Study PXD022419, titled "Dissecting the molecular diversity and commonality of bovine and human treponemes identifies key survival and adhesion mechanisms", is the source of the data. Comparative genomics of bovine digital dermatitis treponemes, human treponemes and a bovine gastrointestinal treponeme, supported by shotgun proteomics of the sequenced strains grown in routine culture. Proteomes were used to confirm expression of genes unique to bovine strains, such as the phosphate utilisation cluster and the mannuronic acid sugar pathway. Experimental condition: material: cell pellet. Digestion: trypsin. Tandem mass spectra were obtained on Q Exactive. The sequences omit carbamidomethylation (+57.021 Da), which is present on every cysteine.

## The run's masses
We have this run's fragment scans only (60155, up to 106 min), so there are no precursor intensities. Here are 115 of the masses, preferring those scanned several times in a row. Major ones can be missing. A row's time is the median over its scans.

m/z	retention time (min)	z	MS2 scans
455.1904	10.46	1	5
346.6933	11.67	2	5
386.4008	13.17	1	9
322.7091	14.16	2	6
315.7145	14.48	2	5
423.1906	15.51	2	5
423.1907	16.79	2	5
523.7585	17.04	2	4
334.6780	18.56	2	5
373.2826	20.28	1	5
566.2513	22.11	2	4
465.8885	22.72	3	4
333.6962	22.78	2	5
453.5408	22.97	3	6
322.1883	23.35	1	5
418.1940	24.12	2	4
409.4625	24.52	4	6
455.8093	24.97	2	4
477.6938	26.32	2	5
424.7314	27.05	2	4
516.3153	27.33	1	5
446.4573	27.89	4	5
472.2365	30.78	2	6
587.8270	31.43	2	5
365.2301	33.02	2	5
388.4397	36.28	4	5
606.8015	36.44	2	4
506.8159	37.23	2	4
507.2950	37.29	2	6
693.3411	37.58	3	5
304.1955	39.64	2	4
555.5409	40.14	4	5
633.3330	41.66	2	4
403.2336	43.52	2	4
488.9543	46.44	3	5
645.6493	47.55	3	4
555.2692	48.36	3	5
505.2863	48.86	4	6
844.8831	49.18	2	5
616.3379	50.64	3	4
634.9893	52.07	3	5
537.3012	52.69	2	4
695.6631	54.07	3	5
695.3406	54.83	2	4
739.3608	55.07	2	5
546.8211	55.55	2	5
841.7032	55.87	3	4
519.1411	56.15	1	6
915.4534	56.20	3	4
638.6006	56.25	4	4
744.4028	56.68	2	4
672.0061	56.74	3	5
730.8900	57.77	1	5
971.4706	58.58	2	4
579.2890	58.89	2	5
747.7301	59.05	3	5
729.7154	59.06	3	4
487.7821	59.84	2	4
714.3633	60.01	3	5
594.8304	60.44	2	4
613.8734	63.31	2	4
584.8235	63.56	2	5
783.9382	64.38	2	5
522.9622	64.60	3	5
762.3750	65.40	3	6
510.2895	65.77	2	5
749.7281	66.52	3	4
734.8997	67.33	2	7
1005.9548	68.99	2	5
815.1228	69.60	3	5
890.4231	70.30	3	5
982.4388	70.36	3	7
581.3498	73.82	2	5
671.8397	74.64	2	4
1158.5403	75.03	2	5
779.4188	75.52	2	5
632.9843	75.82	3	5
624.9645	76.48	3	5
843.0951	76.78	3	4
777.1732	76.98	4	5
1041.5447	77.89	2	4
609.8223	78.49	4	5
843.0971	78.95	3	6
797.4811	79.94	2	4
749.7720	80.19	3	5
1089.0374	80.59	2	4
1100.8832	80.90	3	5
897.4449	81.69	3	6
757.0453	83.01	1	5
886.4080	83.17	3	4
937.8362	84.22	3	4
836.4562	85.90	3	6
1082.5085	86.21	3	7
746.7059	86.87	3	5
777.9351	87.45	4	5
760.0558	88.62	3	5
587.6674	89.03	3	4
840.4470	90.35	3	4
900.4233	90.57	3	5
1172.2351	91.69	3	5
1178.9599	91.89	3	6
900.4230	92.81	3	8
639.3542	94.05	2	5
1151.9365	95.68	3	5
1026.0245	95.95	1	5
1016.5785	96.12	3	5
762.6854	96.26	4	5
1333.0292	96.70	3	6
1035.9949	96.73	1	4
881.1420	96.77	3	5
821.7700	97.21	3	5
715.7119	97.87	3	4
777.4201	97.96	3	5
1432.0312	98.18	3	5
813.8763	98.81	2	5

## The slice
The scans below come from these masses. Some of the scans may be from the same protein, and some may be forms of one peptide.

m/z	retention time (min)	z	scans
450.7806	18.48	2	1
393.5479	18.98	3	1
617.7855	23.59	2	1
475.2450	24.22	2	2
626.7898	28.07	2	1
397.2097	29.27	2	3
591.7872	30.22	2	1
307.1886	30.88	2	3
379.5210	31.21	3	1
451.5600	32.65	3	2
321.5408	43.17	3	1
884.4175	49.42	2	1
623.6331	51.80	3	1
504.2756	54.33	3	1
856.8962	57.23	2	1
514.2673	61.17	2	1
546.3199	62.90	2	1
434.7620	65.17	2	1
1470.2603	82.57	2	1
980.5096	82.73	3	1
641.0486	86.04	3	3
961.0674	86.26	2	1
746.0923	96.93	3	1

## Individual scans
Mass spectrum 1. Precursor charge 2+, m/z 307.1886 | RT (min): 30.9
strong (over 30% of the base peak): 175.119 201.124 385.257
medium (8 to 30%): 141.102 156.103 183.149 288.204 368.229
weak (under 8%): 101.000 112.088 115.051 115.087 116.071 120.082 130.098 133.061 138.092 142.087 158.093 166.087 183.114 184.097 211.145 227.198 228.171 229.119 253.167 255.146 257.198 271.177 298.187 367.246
Hits: unassigned

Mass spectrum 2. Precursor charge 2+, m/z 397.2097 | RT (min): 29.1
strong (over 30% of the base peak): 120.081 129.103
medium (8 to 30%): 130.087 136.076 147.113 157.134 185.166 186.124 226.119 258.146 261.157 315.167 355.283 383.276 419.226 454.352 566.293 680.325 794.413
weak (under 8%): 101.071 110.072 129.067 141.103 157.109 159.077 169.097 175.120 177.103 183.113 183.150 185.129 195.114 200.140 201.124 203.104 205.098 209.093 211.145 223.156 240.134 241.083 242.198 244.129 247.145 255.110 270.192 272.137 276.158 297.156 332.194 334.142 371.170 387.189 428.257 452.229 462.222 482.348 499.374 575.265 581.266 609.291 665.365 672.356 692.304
Hits:
#1 IAGFEEK, uncertain, 60%
Protein: Uncharacterized protein (FUT82_12870, A0A0B7GZW9, Treponema phagedenis), if the peptide is right
Fragment ions: 120.081 imm(F), 129.103 y1-H2O, 130.087 y1-NH3, 147.113 y1, 157.134 a2, 185.129 b2, 258.146 y2-H2O, 276.158 y2, 334.142 GFE internal, 387.189 y3-H2O, 609.291 y5, 680.325 y6
Probably co-isolated: VIGKEVFSANK (3+, m/z 397.90): 261.157 y2, 332.194 y3, 419.226 y4, 566.293 y5, 665.365 y6, 794.413 y7

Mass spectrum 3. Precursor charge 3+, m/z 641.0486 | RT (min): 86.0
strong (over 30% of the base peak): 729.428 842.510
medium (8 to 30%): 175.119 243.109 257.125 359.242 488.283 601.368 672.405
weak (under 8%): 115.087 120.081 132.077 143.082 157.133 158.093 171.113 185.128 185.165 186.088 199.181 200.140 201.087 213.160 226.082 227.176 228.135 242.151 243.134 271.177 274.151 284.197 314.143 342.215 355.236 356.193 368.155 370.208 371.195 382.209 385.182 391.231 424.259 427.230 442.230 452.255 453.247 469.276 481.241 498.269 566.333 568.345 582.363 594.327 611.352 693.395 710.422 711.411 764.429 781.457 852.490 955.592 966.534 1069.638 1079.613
Hits:
#1 AANQILVAANLIGAIEAIR, secure, 99%
Protein: NAD(P)-dependent oxidoreductase (ykwC, A0A0B7GUF0, Treponema phagedenis)
Fragment ions: 115.087 a2, 143.082 b2, 157.133 AI-CO internal, 158.093 y1-NH3, 171.113 VA internal, 175.119 y1, 185.128 AI internal, 185.165 LV-CO internal, 186.088 AN internal, 199.181 IL-CO internal, 200.140 NL-CO internal, 201.087 EA internal, 213.160 LV internal, 227.176 IL internal, 228.135 NL internal, 242.151 QI internal, 243.109 NQ internal, 243.134 IE internal, 257.125 b3, 271.177 y2-NH3, 284.197 LVA internal, 342.215 y3-NH3, 355.236 QIL internal, 356.193 NQI internal, 359.242 y3, 368.155 b4-NH3, 370.208 AANL internal, 371.195 GAIE internal, 385.182 b4, 427.230 ANQI internal, 469.276 NQIL internal, 481.241 b5-NH3, 488.283 y4, 498.269 b5, 594.327 b6-NH3, 601.368 y5, 611.352 b6, 672.405 y6, 693.395 b7-NH3, 710.422 b7, 711.411 y7-H2O, 729.428 y7, 764.429 b8-NH3, 781.457 b8, 842.510 y8, 852.490 b9, 955.592 y9, 966.534 b10, 1069.638 y10, 1079.613 b11

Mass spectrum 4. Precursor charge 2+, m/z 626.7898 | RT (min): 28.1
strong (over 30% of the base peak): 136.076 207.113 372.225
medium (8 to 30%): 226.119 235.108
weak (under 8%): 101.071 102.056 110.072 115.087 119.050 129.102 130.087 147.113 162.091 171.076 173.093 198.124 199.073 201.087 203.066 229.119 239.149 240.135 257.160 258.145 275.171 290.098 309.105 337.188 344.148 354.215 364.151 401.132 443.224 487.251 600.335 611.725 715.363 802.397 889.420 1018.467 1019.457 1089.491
Hits:
#1 YAESSDLDPQK, secure, 99%
Protein: NAD(P)-dependent oxidoreductase (ykwC, A0A0B7GUF0, Treponema phagedenis)
Fragment ions: 101.071 imm(Q), 102.056 imm(E), 129.102 y1-H2O, 130.087 y1-NH3, 136.076 imm(Y), 147.113 y1, 173.093 AE-CO internal, 198.124 PQ-CO internal, 201.087 AE internal, 203.066 SD internal, 207.113 a2, 226.119 PQ internal, 229.119 DL internal, 235.108 b2, 257.160 y2-H2O, 258.145 y2-NH3, 275.171 y2, 290.098 SSD internal, 354.215 y3-H2O, 364.151 b3, 372.225 y3, 487.251 y4, 600.335 y5, 715.363 y6, 802.397 y7, 889.420 y8, 1018.467 y9

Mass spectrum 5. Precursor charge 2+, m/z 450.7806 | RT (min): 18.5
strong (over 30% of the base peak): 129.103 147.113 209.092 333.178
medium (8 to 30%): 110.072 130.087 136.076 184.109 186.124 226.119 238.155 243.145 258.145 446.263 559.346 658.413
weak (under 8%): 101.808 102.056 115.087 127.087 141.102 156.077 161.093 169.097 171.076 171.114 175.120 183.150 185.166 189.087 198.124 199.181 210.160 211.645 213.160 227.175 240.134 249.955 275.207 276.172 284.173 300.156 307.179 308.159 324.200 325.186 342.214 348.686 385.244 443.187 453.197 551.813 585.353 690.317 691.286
Hits:
#1 NKVIIGEK, secure, 99%
Protein: Efflux ABC transporter, permease protein (FUT82_12180, A0A0B7GW77, Treponema phagedenis)
Fragment ions: 102.056 imm(E), 129.103 y1-H2O, 130.087 y1-NH3, 147.113 y1, 171.114 IG internal, 185.166 VI-CO internal, 199.181 II-CO internal, 213.160 VI internal, 226.119 b2-NH3, 227.175 II internal, 243.145 b2, 258.145 y2-H2O, 300.156 IGE internal, 324.200 b3-H2O, 325.186 b3-NH3, 333.178 y3, 342.214 b3, 385.244 y7-NH3²⁺, 446.263 y4, 559.346 y5, 658.413 y6

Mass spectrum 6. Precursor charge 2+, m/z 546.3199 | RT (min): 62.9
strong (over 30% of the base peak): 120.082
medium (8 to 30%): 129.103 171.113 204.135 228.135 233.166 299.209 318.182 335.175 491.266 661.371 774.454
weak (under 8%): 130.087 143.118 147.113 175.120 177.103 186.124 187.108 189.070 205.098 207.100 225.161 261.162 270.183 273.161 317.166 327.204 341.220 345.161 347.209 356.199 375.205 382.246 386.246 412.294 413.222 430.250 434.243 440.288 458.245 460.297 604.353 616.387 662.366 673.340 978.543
Hits:
#1 IGFIGLGVMGK, secure, 99%
Protein: NAD(P)-dependent oxidoreductase (ykwC, A0A0B7GUF0, Treponema phagedenis)
Fragment ions: 120.082 imm(F), 129.103 y1-H2O, 130.087 y1-NH3, 143.118 a2, 147.113 y1, 171.113 b2, 177.103 GF-CO internal, 186.124 y2-H2O, 187.108 y2-NH3, 189.070 MG internal, 204.135 y2, 205.098 GF internal, 228.135 GLG internal, 233.166 FI-CO internal, 261.162 FI internal, 270.183 LGV internal, 317.166 y3-H2O, 318.182 b3, 327.204 GLGV internal, 335.175 y3, 341.220 IGLG internal, 345.161 GVMG internal, 375.205 GFIG internal, 434.243 y4, 491.266 y5, 604.353 y6, 661.371 y7, 774.454 y8, 978.543 y10

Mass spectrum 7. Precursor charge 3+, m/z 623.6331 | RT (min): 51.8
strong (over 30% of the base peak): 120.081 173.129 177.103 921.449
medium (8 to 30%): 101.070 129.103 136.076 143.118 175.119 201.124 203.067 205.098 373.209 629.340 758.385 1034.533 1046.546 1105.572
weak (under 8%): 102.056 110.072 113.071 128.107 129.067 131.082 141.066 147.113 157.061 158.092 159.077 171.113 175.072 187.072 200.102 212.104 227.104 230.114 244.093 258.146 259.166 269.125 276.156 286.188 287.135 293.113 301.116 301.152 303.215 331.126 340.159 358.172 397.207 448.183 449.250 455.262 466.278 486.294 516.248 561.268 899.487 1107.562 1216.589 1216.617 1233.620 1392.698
Hits:
#1 GFSDAGTQALYEYYKR, secure, 99%
Protein: NAD(P)-dependent oxidoreductase (ykwC, A0A0B7GUF0, Treponema phagedenis)
Fragment ions: 102.056 imm(E), 120.081 imm(F), 129.067 AG internal, 131.082 GT-CO internal, 136.076 imm(Y), 141.066 GT-H2O internal, 158.092 y1-NH3, 159.077 GT internal, 175.072 SD-CO internal, 175.119 y1, 177.103 a2, 187.072 DA internal, 200.102 QA internal, 203.067 SD internal, 205.098 b2, 212.104 TQ-H2O internal, 230.114 TQ internal, 244.093 DAG internal, 269.125 GTQ-H2O internal, 286.188 y2-NH3, 287.135 GTQ internal, 293.113 YE internal, 301.152 TQA internal, 303.215 y2, 331.126 SDAG internal, 358.172 AGTQ internal, 449.250 y3-NH3, 466.278 y3, 629.340 y4, 758.385 y5, 921.449 y6, 1034.533 y7, 1105.572 y8, 1233.620 y9

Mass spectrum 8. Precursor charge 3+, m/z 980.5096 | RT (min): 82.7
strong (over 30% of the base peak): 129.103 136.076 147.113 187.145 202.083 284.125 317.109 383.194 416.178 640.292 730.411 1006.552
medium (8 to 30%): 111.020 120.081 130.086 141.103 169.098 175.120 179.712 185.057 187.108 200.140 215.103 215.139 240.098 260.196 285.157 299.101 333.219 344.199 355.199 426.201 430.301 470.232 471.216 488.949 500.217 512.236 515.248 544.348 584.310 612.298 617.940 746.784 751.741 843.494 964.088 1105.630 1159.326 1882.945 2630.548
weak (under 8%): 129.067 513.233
Hits:
#1 NSDVVFTIVGYPADVEQVYLGENGLIK, secure, 99%
Protein: NAD(P)-dependent oxidoreductase (ykwC, A0A0B7GUF0, Treponema phagedenis)
Fragment ions: 120.081 imm(F), 129.103 y1-H2O, 130.086 y1-NH3, 136.076 imm(Y), 141.103 PA-CO internal, 147.113 y1, 169.098 PA internal, 185.057 b2-NH3, 187.108 DV-CO internal, 187.145 y3²⁺, 202.083 b2, 215.103 DV internal, 215.139 TI internal, 260.196 y2, 284.125 PAD internal, 285.157 NGL internal, 299.101 b3-H2O, 317.109 b3, 383.194 PADV internal, 416.178 b4, 430.301 y4, 512.236 PADVE internal, 515.248 b5, 544.348 y5, 640.292 PADVEQ internal, 730.411 y7, 843.494 y8, 1006.552 y9, 1105.630 y10

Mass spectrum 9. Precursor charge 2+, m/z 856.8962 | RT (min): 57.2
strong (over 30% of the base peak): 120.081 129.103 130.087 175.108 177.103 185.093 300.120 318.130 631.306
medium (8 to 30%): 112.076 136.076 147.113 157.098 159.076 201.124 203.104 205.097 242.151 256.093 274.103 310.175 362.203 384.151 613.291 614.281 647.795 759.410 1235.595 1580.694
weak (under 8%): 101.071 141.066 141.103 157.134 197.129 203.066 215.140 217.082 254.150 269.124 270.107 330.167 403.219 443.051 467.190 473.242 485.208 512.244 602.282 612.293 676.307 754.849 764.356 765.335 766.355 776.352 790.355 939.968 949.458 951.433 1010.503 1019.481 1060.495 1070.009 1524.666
Relative to scan 7, the neutral mass is about 156.10 Da lighter. The peaks in common include that scan's b2. Moved by the same mass: scan 7's y2 to 147.113 (y1 here), y3 to 310.175 (y2 here), y4 to 473.242 (y3 here), y5 to 602.282 (y4 here), y8 to 949.458 (y7 here).
Hits:
#1 GFSDAGTQALYEYYK, secure, 99%
Protein: NAD(P)-dependent oxidoreductase (ykwC, A0A0B7GUF0, Treponema phagedenis)
Fragment ions: 101.071 imm(Q), 120.081 imm(F), 129.103 y1-H2O, 130.087 y1-NH3, 136.076 imm(Y), 147.113 y1, 177.103 a2, 205.097 b2, 256.093 SDA-H2O internal, 274.103 SDA internal, 310.175 y2, 473.242 y3, 602.282 y4, 754.849 y13²⁺, 949.458 y7, 1060.495 y8-NH3, 1235.595 y10

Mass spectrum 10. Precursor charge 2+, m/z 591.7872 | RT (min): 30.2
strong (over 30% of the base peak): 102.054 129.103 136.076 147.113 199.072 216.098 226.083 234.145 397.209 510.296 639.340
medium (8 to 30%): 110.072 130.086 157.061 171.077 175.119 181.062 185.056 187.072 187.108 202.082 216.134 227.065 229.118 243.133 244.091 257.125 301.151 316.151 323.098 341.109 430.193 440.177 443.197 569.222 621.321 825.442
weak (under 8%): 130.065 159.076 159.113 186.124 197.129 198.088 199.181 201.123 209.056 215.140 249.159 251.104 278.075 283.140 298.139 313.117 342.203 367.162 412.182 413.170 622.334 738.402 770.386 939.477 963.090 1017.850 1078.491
Hits:
#1 NENSVELYSK, secure, 99%
Protein: Efflux ABC transporter, permease protein (FUT82_12180, A0A0B7GW77, Treponema phagedenis)
Fragment ions: 129.103 y1-H2O, 130.086 y1-NH3, 136.076 imm(Y), 147.113 y1, 159.113 SV-CO internal, 187.108 SV internal, 201.123 VE-CO internal, 202.082 NS internal, 215.140 EL-CO internal, 216.098 a2, 216.134 y2-H2O, 226.083 b2-H2O, 227.065 b2-NH3, 229.118 VE internal, 234.145 y2, 243.133 EL internal, 244.091 b2, 251.104 YS internal, 283.140 NSV-H2O internal, 298.139 SVE-H2O internal, 301.151 NSV internal, 316.151 SVE internal, 341.109 b3-NH3, 342.203 VEL internal, 397.209 y3, 430.193 ENSV internal, 510.296 y4, 621.321 y5-H2O, 639.340 y5, 738.402 y6, 825.442 y7, 939.477 y8

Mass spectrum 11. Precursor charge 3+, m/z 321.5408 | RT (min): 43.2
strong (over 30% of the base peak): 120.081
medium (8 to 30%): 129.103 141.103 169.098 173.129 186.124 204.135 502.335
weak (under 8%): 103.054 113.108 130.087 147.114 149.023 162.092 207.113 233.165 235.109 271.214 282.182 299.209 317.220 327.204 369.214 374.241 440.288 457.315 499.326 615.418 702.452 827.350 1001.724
Hits:
#1 FLSLKINK, secure, 99%
Protein: Uncharacterized protein (TPE_1867, S6A4D0, Treponema pedis)
Fragment ions: 120.081 imm(F), 129.103 y1-H2O, 130.087 y1-NH3, 147.114 y1, 233.165 a2, 374.241 y3, 502.335 y4, 615.418 y5, 702.452 b6

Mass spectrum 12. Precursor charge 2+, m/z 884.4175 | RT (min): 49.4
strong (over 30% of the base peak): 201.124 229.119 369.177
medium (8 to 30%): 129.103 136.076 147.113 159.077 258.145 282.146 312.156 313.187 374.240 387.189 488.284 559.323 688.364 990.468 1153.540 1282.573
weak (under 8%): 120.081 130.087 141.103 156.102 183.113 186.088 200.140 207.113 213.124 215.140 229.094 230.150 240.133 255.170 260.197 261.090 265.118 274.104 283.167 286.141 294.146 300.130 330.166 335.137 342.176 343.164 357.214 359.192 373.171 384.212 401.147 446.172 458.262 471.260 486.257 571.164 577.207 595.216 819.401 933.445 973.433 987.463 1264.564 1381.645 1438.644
Hits:
#1 DITGVEYGNMEANNIK, secure, 99%
Protein: Efflux ABC transporter, permease protein (FUT82_12180, A0A0B7GW77, Treponema phagedenis)
Fragment ions: 129.103 y1-H2O, 130.087 y1-NH3, 136.076 imm(Y), 147.113 y1, 159.077 TG internal, 186.088 AN internal, 201.124 a2, 215.140 IT internal, 229.094 NN internal, 229.119 b2, 240.133 TGV-H2O internal, 258.145 TGV internal, 260.197 y2, 261.090 ME internal, 286.141 GVE internal, 300.130 ANN internal, 312.156 b3-H2O, 330.166 b3, 335.137 YGN internal, 342.176 NNI internal, 357.214 y3-NH3, 359.192 a4, 369.177 b4-H2O, 374.240 y3, 387.189 b4, 446.172 NMEA internal, 458.262 a5, 471.260 y4-NH3, 486.257 b5, 488.284 y4, 559.323 y5, 688.364 y6, 819.401 y7, 933.445 y8, 973.433 y9-NH3, 990.468 y9, 1153.540 y10, 1264.564 y11-H2O, 1282.573 y11, 1381.645 y12

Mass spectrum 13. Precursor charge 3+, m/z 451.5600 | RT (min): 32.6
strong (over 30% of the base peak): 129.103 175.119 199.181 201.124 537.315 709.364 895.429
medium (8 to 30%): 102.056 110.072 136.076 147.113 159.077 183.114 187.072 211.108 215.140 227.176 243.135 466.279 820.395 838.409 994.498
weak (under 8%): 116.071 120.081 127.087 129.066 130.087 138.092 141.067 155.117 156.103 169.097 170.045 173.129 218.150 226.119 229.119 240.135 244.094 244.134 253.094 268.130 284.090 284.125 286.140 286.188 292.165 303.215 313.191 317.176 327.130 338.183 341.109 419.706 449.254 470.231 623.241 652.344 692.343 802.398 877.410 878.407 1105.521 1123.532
Hits:
#1 GAVWHDSPADVAK, probable, 90%
Protein: NAD(P)-dependent oxidoreductase (ykwC, A0A0B7GUF0, Treponema phagedenis)
Fragment ions: 110.072 imm(H), 129.066 b2, 129.103 y1-H2O, 130.087 y1-NH3, 147.113 y1, 201.124 y2-NH3, 218.150 y2, 470.231 y9²⁺, 802.398 y8
Probably co-isolated: ILEVGEGDAYKR (3+, m/z 450.58): 175.119 y1, 227.176 b2, 303.215 y2, 466.279 y3, 537.315 y4, 652.344 y5, 709.364 y6, 838.409 y7, 895.429 y8, 994.498 y9

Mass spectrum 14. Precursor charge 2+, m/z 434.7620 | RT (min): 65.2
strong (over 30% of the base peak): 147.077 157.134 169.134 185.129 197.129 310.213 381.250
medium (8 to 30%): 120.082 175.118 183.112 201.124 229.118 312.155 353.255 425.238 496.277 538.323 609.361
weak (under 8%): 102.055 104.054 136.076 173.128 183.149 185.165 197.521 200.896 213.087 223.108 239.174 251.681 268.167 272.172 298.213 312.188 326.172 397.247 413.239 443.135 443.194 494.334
Hits:
#1 LDPVIALAG, secure, 99%
Protein: Efflux ABC transporter, permease protein (FUT82_12180, A0A0B7GW77, Treponema phagedenis)
Fragment ions: 147.077 y2, 201.124 a2, 229.118 b2, 298.213 IAL internal, 310.213 PVI internal, 312.155 DPV internal, 326.172 b3, 381.250 PVIA internal, 397.247 a4, 425.238 b4, 494.334 PVIAL internal, 538.323 b5, 609.361 b6

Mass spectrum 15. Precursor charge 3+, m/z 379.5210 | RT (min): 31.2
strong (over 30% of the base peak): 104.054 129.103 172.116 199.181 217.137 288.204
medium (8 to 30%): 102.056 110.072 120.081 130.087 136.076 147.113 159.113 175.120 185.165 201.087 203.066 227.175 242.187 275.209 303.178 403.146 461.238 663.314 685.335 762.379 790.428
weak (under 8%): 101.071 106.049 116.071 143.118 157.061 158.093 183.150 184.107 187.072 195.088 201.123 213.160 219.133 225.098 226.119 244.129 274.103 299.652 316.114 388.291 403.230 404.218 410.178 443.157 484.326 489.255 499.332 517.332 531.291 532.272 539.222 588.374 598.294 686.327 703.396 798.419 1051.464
Hits:
#1 MDKVMEDIR, secure, 98%
Protein: Efflux ABC transporter, permease protein (FUT82_12180, A0A0B7GW77, Treponema phagedenis)
Fragment ions: 102.056 imm(E), 104.054 imm(M), 158.093 y1-NH3, 175.120 y1, 288.204 y2, 403.230 y3, 532.272 y4, 663.314 y5, 762.379 y6
Probably co-isolated: MLVSDAELKK (3+, m/z 378.55): 147.113 y1, 275.209 y2, 388.291 y3, 517.332 y4, 588.374 y5, 703.396 y6, 790.428 y7

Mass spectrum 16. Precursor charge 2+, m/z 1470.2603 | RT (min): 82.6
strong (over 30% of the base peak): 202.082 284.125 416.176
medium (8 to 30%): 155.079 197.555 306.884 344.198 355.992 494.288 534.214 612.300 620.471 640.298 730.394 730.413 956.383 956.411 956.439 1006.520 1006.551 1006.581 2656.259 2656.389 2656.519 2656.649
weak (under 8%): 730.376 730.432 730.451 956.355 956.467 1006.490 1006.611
The same neutral mass as scan 8, at another charge and at about the same time. The peaks in common include that scan's b2, b4, y7 and y9.
Hits:
#1 NSDVVFTIVGYPADVEQVYLGENGLIK, uncertain, 60%
Protein: NAD(P)-dependent oxidoreductase (ykwC, A0A0B7GUF0, Treponema phagedenis), if the peptide is right
Fragment ions: 202.082 b2, 284.125 PAD internal, 416.176 b4, 640.298 PADVEQ internal, 730.413 y7, 1006.551 y9

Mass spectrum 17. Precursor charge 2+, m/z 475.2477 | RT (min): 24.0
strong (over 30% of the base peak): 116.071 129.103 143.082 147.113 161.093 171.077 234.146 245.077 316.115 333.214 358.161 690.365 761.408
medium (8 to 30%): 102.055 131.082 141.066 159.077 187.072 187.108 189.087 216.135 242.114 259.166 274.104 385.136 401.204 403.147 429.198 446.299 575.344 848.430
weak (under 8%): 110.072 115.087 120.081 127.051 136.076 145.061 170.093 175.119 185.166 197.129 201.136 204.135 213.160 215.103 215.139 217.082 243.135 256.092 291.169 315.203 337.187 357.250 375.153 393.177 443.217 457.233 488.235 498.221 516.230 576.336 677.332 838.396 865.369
Hits:
#1 TSADEIVSK, secure, 99%
Protein: NAD(P)-dependent oxidoreductase (ykwC, A0A0B7GUF0, Treponema phagedenis)
Fragment ions: 102.055 imm(E), 129.103 y1-H2O, 131.082 SA-CO internal, 141.066 SA-H2O internal, 147.113 y1, 159.077 SA internal, 161.093 a2, 171.077 b2-H2O, 185.166 IV-CO internal, 187.072 AD internal, 187.108 VS internal, 189.087 b2, 213.160 IV internal, 215.139 y4-NH3²⁺, 216.135 y2-H2O, 217.082 DE-CO internal, 234.146 y2, 242.114 b3-H2O, 243.135 EI internal, 245.077 DE internal, 256.092 SAD-H2O internal, 274.104 SAD internal, 315.203 y3-H2O, 316.115 ADE internal, 333.214 y3, 358.161 DEI internal, 375.153 b4, 403.147 SADE internal, 429.198 ADEI internal, 446.299 y4, 457.233 DEIV internal, 575.344 y5, 690.365 y6, 761.408 y7, 848.430 y8

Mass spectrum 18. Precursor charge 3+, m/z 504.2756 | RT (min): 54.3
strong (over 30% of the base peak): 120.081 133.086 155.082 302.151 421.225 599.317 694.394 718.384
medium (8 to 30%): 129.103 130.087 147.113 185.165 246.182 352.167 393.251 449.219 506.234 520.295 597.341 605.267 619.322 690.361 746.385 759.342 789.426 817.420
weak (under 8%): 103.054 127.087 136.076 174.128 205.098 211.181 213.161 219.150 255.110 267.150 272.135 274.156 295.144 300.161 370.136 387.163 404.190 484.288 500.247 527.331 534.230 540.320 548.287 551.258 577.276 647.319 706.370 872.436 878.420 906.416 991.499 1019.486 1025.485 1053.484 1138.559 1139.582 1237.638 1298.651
Hits:
#1 VIDRDFAPGFFVK, secure, 99%
Protein: NAD(P)-dependent oxidoreductase (ykwC, A0A0B7GUF0, Treponema phagedenis)
Fragment ions: 120.081 imm(F), 127.087 PG-CO internal, 129.103 y1-H2O, 130.087 y1-NH3, 147.113 y1, 155.082 PG internal, 185.165 a2, 205.098 GF internal, 213.161 b2, 246.182 y2, 267.150 FF-CO internal, 272.135 DR internal, 295.144 FF internal, 300.161 b5²⁺, 302.151 PGF internal, 352.167 GFF internal, 387.163 DRD internal, 393.251 y3, 449.219 PGFF internal, 484.288 b4, 500.247 IDRD internal, 534.230 DRDF internal, 540.320 y4, 548.287 PGFFV internal, 597.341 y5, 599.317 b5, 694.394 y6, 706.370 y12²⁺, 746.385 b6, 789.426 a7, 817.420 b7, 1298.651 y11

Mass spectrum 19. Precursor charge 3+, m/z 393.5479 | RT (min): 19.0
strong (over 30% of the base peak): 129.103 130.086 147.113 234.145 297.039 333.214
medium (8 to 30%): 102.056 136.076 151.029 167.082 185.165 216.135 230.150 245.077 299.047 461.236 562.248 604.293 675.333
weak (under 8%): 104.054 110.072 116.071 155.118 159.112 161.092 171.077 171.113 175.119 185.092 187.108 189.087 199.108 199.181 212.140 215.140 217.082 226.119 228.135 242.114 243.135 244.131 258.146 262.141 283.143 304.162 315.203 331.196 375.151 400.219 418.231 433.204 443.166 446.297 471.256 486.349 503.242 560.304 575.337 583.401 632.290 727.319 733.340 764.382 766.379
Compared with scan 17, the neutral mass is about 229.14 Da heavier. The peaks in common include that scan's y1, y2, y3, y4 and y5. Shifted by that mass: scan 17's b2 to 418.231 (b4 here), b4 to 604.293 (b6 here).
Hits:
#1 TKTSADEIVSK, secure, 99%
Protein: NAD(P)-dependent oxidoreductase (ykwC, A0A0B7GUF0, Treponema phagedenis)
Fragment ions: 102.056 imm(E), 129.103 y1-H2O, 130.086 y1-NH3, 147.113 y1, 212.140 b2-H2O, 215.140 y4-NH3²⁺, 216.135 y2-H2O, 230.150 b2, 234.145 y2, 315.203 y3-H2O, 331.196 b3, 333.214 y3, 375.151 TSAD internal, 400.219 b4-H2O, 418.231 b4, 446.297 y4, 471.256 b5-H2O, 575.337 y5, 604.293 b6, 733.340 b7

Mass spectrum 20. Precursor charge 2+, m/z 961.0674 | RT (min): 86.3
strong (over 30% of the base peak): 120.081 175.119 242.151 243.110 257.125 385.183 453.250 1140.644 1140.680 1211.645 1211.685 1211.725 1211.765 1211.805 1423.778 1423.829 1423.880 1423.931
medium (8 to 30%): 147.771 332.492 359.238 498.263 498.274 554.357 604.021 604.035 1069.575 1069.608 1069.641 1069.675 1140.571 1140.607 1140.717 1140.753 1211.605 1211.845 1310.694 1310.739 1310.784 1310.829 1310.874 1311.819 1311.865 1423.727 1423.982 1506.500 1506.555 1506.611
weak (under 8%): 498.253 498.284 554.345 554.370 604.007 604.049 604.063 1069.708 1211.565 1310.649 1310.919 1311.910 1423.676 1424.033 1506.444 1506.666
The same neutral mass as scan 3, in a different charge state and at about the same time. Recurring here: that scan's b3, b4, b5, y1, y3 and y10.
Hits:
#1 AANQILVAANLIGAIEAIR, secure, 99%
Protein: NAD(P)-dependent oxidoreductase (ykwC, A0A0B7GUF0, Treponema phagedenis)
Fragment ions: 175.119 y1, 242.151 VAA internal, 257.125 b3, 359.238 y3, 385.183 b4, 498.263 b5, 1069.641 y10, 1140.680 y11, 1211.725 y12, 1310.784 y13, 1423.880 y14

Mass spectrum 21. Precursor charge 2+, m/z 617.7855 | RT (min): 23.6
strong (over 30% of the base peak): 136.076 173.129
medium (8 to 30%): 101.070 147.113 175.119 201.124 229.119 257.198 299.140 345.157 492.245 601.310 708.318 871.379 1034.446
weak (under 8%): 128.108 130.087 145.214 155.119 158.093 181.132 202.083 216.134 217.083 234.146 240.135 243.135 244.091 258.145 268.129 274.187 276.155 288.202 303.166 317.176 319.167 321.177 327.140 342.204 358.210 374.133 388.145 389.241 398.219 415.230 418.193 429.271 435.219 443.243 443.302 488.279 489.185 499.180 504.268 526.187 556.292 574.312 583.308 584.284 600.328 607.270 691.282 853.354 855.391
Hits:
#1 TVYYTDGNSSK, secure, 99%
Protein: Efflux ABC transporter, permease protein (FUT82_12180, A0A0B7GW77, Treponema phagedenis)
Fragment ions: 130.087 y1-NH3, 136.076 imm(Y), 147.113 y1, 173.129 a2, 201.124 b2, 202.083 NS internal, 216.134 y2-H2O, 217.083 TD internal, 234.146 y2, 303.166 y3-H2O, 321.177 y3, 374.133 DGNS internal, 388.145 TDGN internal, 418.193 y4-NH3, 435.219 y4, 492.245 y5, 607.270 y6, 708.318 y7, 871.379 y8, 1034.446 y9

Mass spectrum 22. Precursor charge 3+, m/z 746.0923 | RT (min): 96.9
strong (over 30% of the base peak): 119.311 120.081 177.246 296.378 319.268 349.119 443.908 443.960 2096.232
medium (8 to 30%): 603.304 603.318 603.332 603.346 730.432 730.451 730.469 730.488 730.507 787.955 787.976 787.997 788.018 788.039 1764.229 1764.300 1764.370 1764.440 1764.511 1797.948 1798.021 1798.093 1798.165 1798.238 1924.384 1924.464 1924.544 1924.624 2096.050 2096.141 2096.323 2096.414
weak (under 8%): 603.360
Hits: unidentified

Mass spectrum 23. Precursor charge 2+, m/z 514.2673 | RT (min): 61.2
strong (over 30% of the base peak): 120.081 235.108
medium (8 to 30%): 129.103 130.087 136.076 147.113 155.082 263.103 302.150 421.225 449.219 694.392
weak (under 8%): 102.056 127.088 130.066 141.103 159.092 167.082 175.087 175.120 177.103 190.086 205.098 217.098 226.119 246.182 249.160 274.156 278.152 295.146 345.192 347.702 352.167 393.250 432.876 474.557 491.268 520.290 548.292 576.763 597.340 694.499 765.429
Relative to scan 18, this peptide measures about 483.28 Da lighter. Shared peaks include that scan's y1, y2, y3, y5 and y6. Moved by the same mass: that scan's b6 to 263.103 (b2 here).
Hits:
#1 DFAPGFFVK, secure, 99%
Protein: NAD(P)-dependent oxidoreductase (ykwC, A0A0B7GUF0, Treponema phagedenis)
Fragment ions: 120.081 imm(F), 127.088 PG-CO internal, 129.103 y1-H2O, 130.087 y1-NH3, 147.113 y1, 155.082 PG internal, 177.103 GF-CO internal, 205.098 GF internal, 226.119 APG internal, 235.108 a2, 246.182 y2, 263.103 b2, 295.146 FF internal, 302.150 PGF internal, 347.702 y6²⁺, 352.167 GFF internal, 393.250 y3, 449.219 PGFF internal, 597.340 y5, 694.392 y6, 765.429 y7

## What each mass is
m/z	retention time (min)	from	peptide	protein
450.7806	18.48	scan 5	NKVIIGEK	Efflux ABC transporter, permease protein (A0A0B7GW77)
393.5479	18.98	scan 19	TKTSADEIVSK	ykwC
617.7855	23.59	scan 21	TVYYTDGNSSK	Efflux ABC transporter, permease protein (A0A0B7GW77)
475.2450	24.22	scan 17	TSADEIVSK	ykwC
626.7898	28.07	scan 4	YAESSDLDPQK	ykwC
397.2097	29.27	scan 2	IAGFEEK (uncertain)	Uncharacterized protein (A0A0B7GZW9), if the peptide is right
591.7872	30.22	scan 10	NENSVELYSK	Efflux ABC transporter, permease protein (A0A0B7GW77)
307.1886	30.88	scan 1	unassigned	-
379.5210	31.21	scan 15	MDKVMEDIR	Efflux ABC transporter, permease protein (A0A0B7GW77)
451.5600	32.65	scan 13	GAVWHDSPADVAK	ykwC
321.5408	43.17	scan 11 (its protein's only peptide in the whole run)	FLSLKINK	Uncharacterized protein (S6A4D0) (rests on one peptide)
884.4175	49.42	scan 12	DITGVEYGNMEANNIK	Efflux ABC transporter, permease protein (A0A0B7GW77)
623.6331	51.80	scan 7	GFSDAGTQALYEYYKR	ykwC
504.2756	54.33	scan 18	VIDRDFAPGFFVK	ykwC
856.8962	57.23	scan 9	GFSDAGTQALYEYYK	ykwC
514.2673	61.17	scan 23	DFAPGFFVK	ykwC
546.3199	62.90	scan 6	IGFIGLGVMGK	ykwC
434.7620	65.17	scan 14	LDPVIALAG	Efflux ABC transporter, permease protein (A0A0B7GW77)
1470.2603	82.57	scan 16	NSDVVFTIVGYPADVEQVYLGENGLIK (uncertain)	ykwC, if the peptide is right
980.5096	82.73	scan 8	NSDVVFTIVGYPADVEQVYLGENGLIK	ykwC
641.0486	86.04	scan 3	AANQILVAANLIGAIEAIR	ykwC
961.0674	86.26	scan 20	AANQILVAANLIGAIEAIR	ykwC
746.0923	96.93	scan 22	unassigned	-

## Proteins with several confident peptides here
- Scans 3, 4, 6, 7, 8, 9, 13, 17, 18, 19, 20 and 23: 11 peptides of NAD(P)-dependent oxidoreductase (ykwC, A0A0B7GUF0, Treponema phagedenis). These scans cover residues 8-18, 37-87, 176-205, 227-239 and 276-291 of its 293 residues. Scan 16 may belong here too.
- Scans 5, 10, 12, 14, 15 and 21: 6 peptides of Efflux ABC transporter, permease protein (FUT82_12180, A0A0B7GW77, Treponema phagedenis). These scans cover residues 93-103, 115-130, 147-154, 246-254, 263-272 and 407-415 of its 415 residues.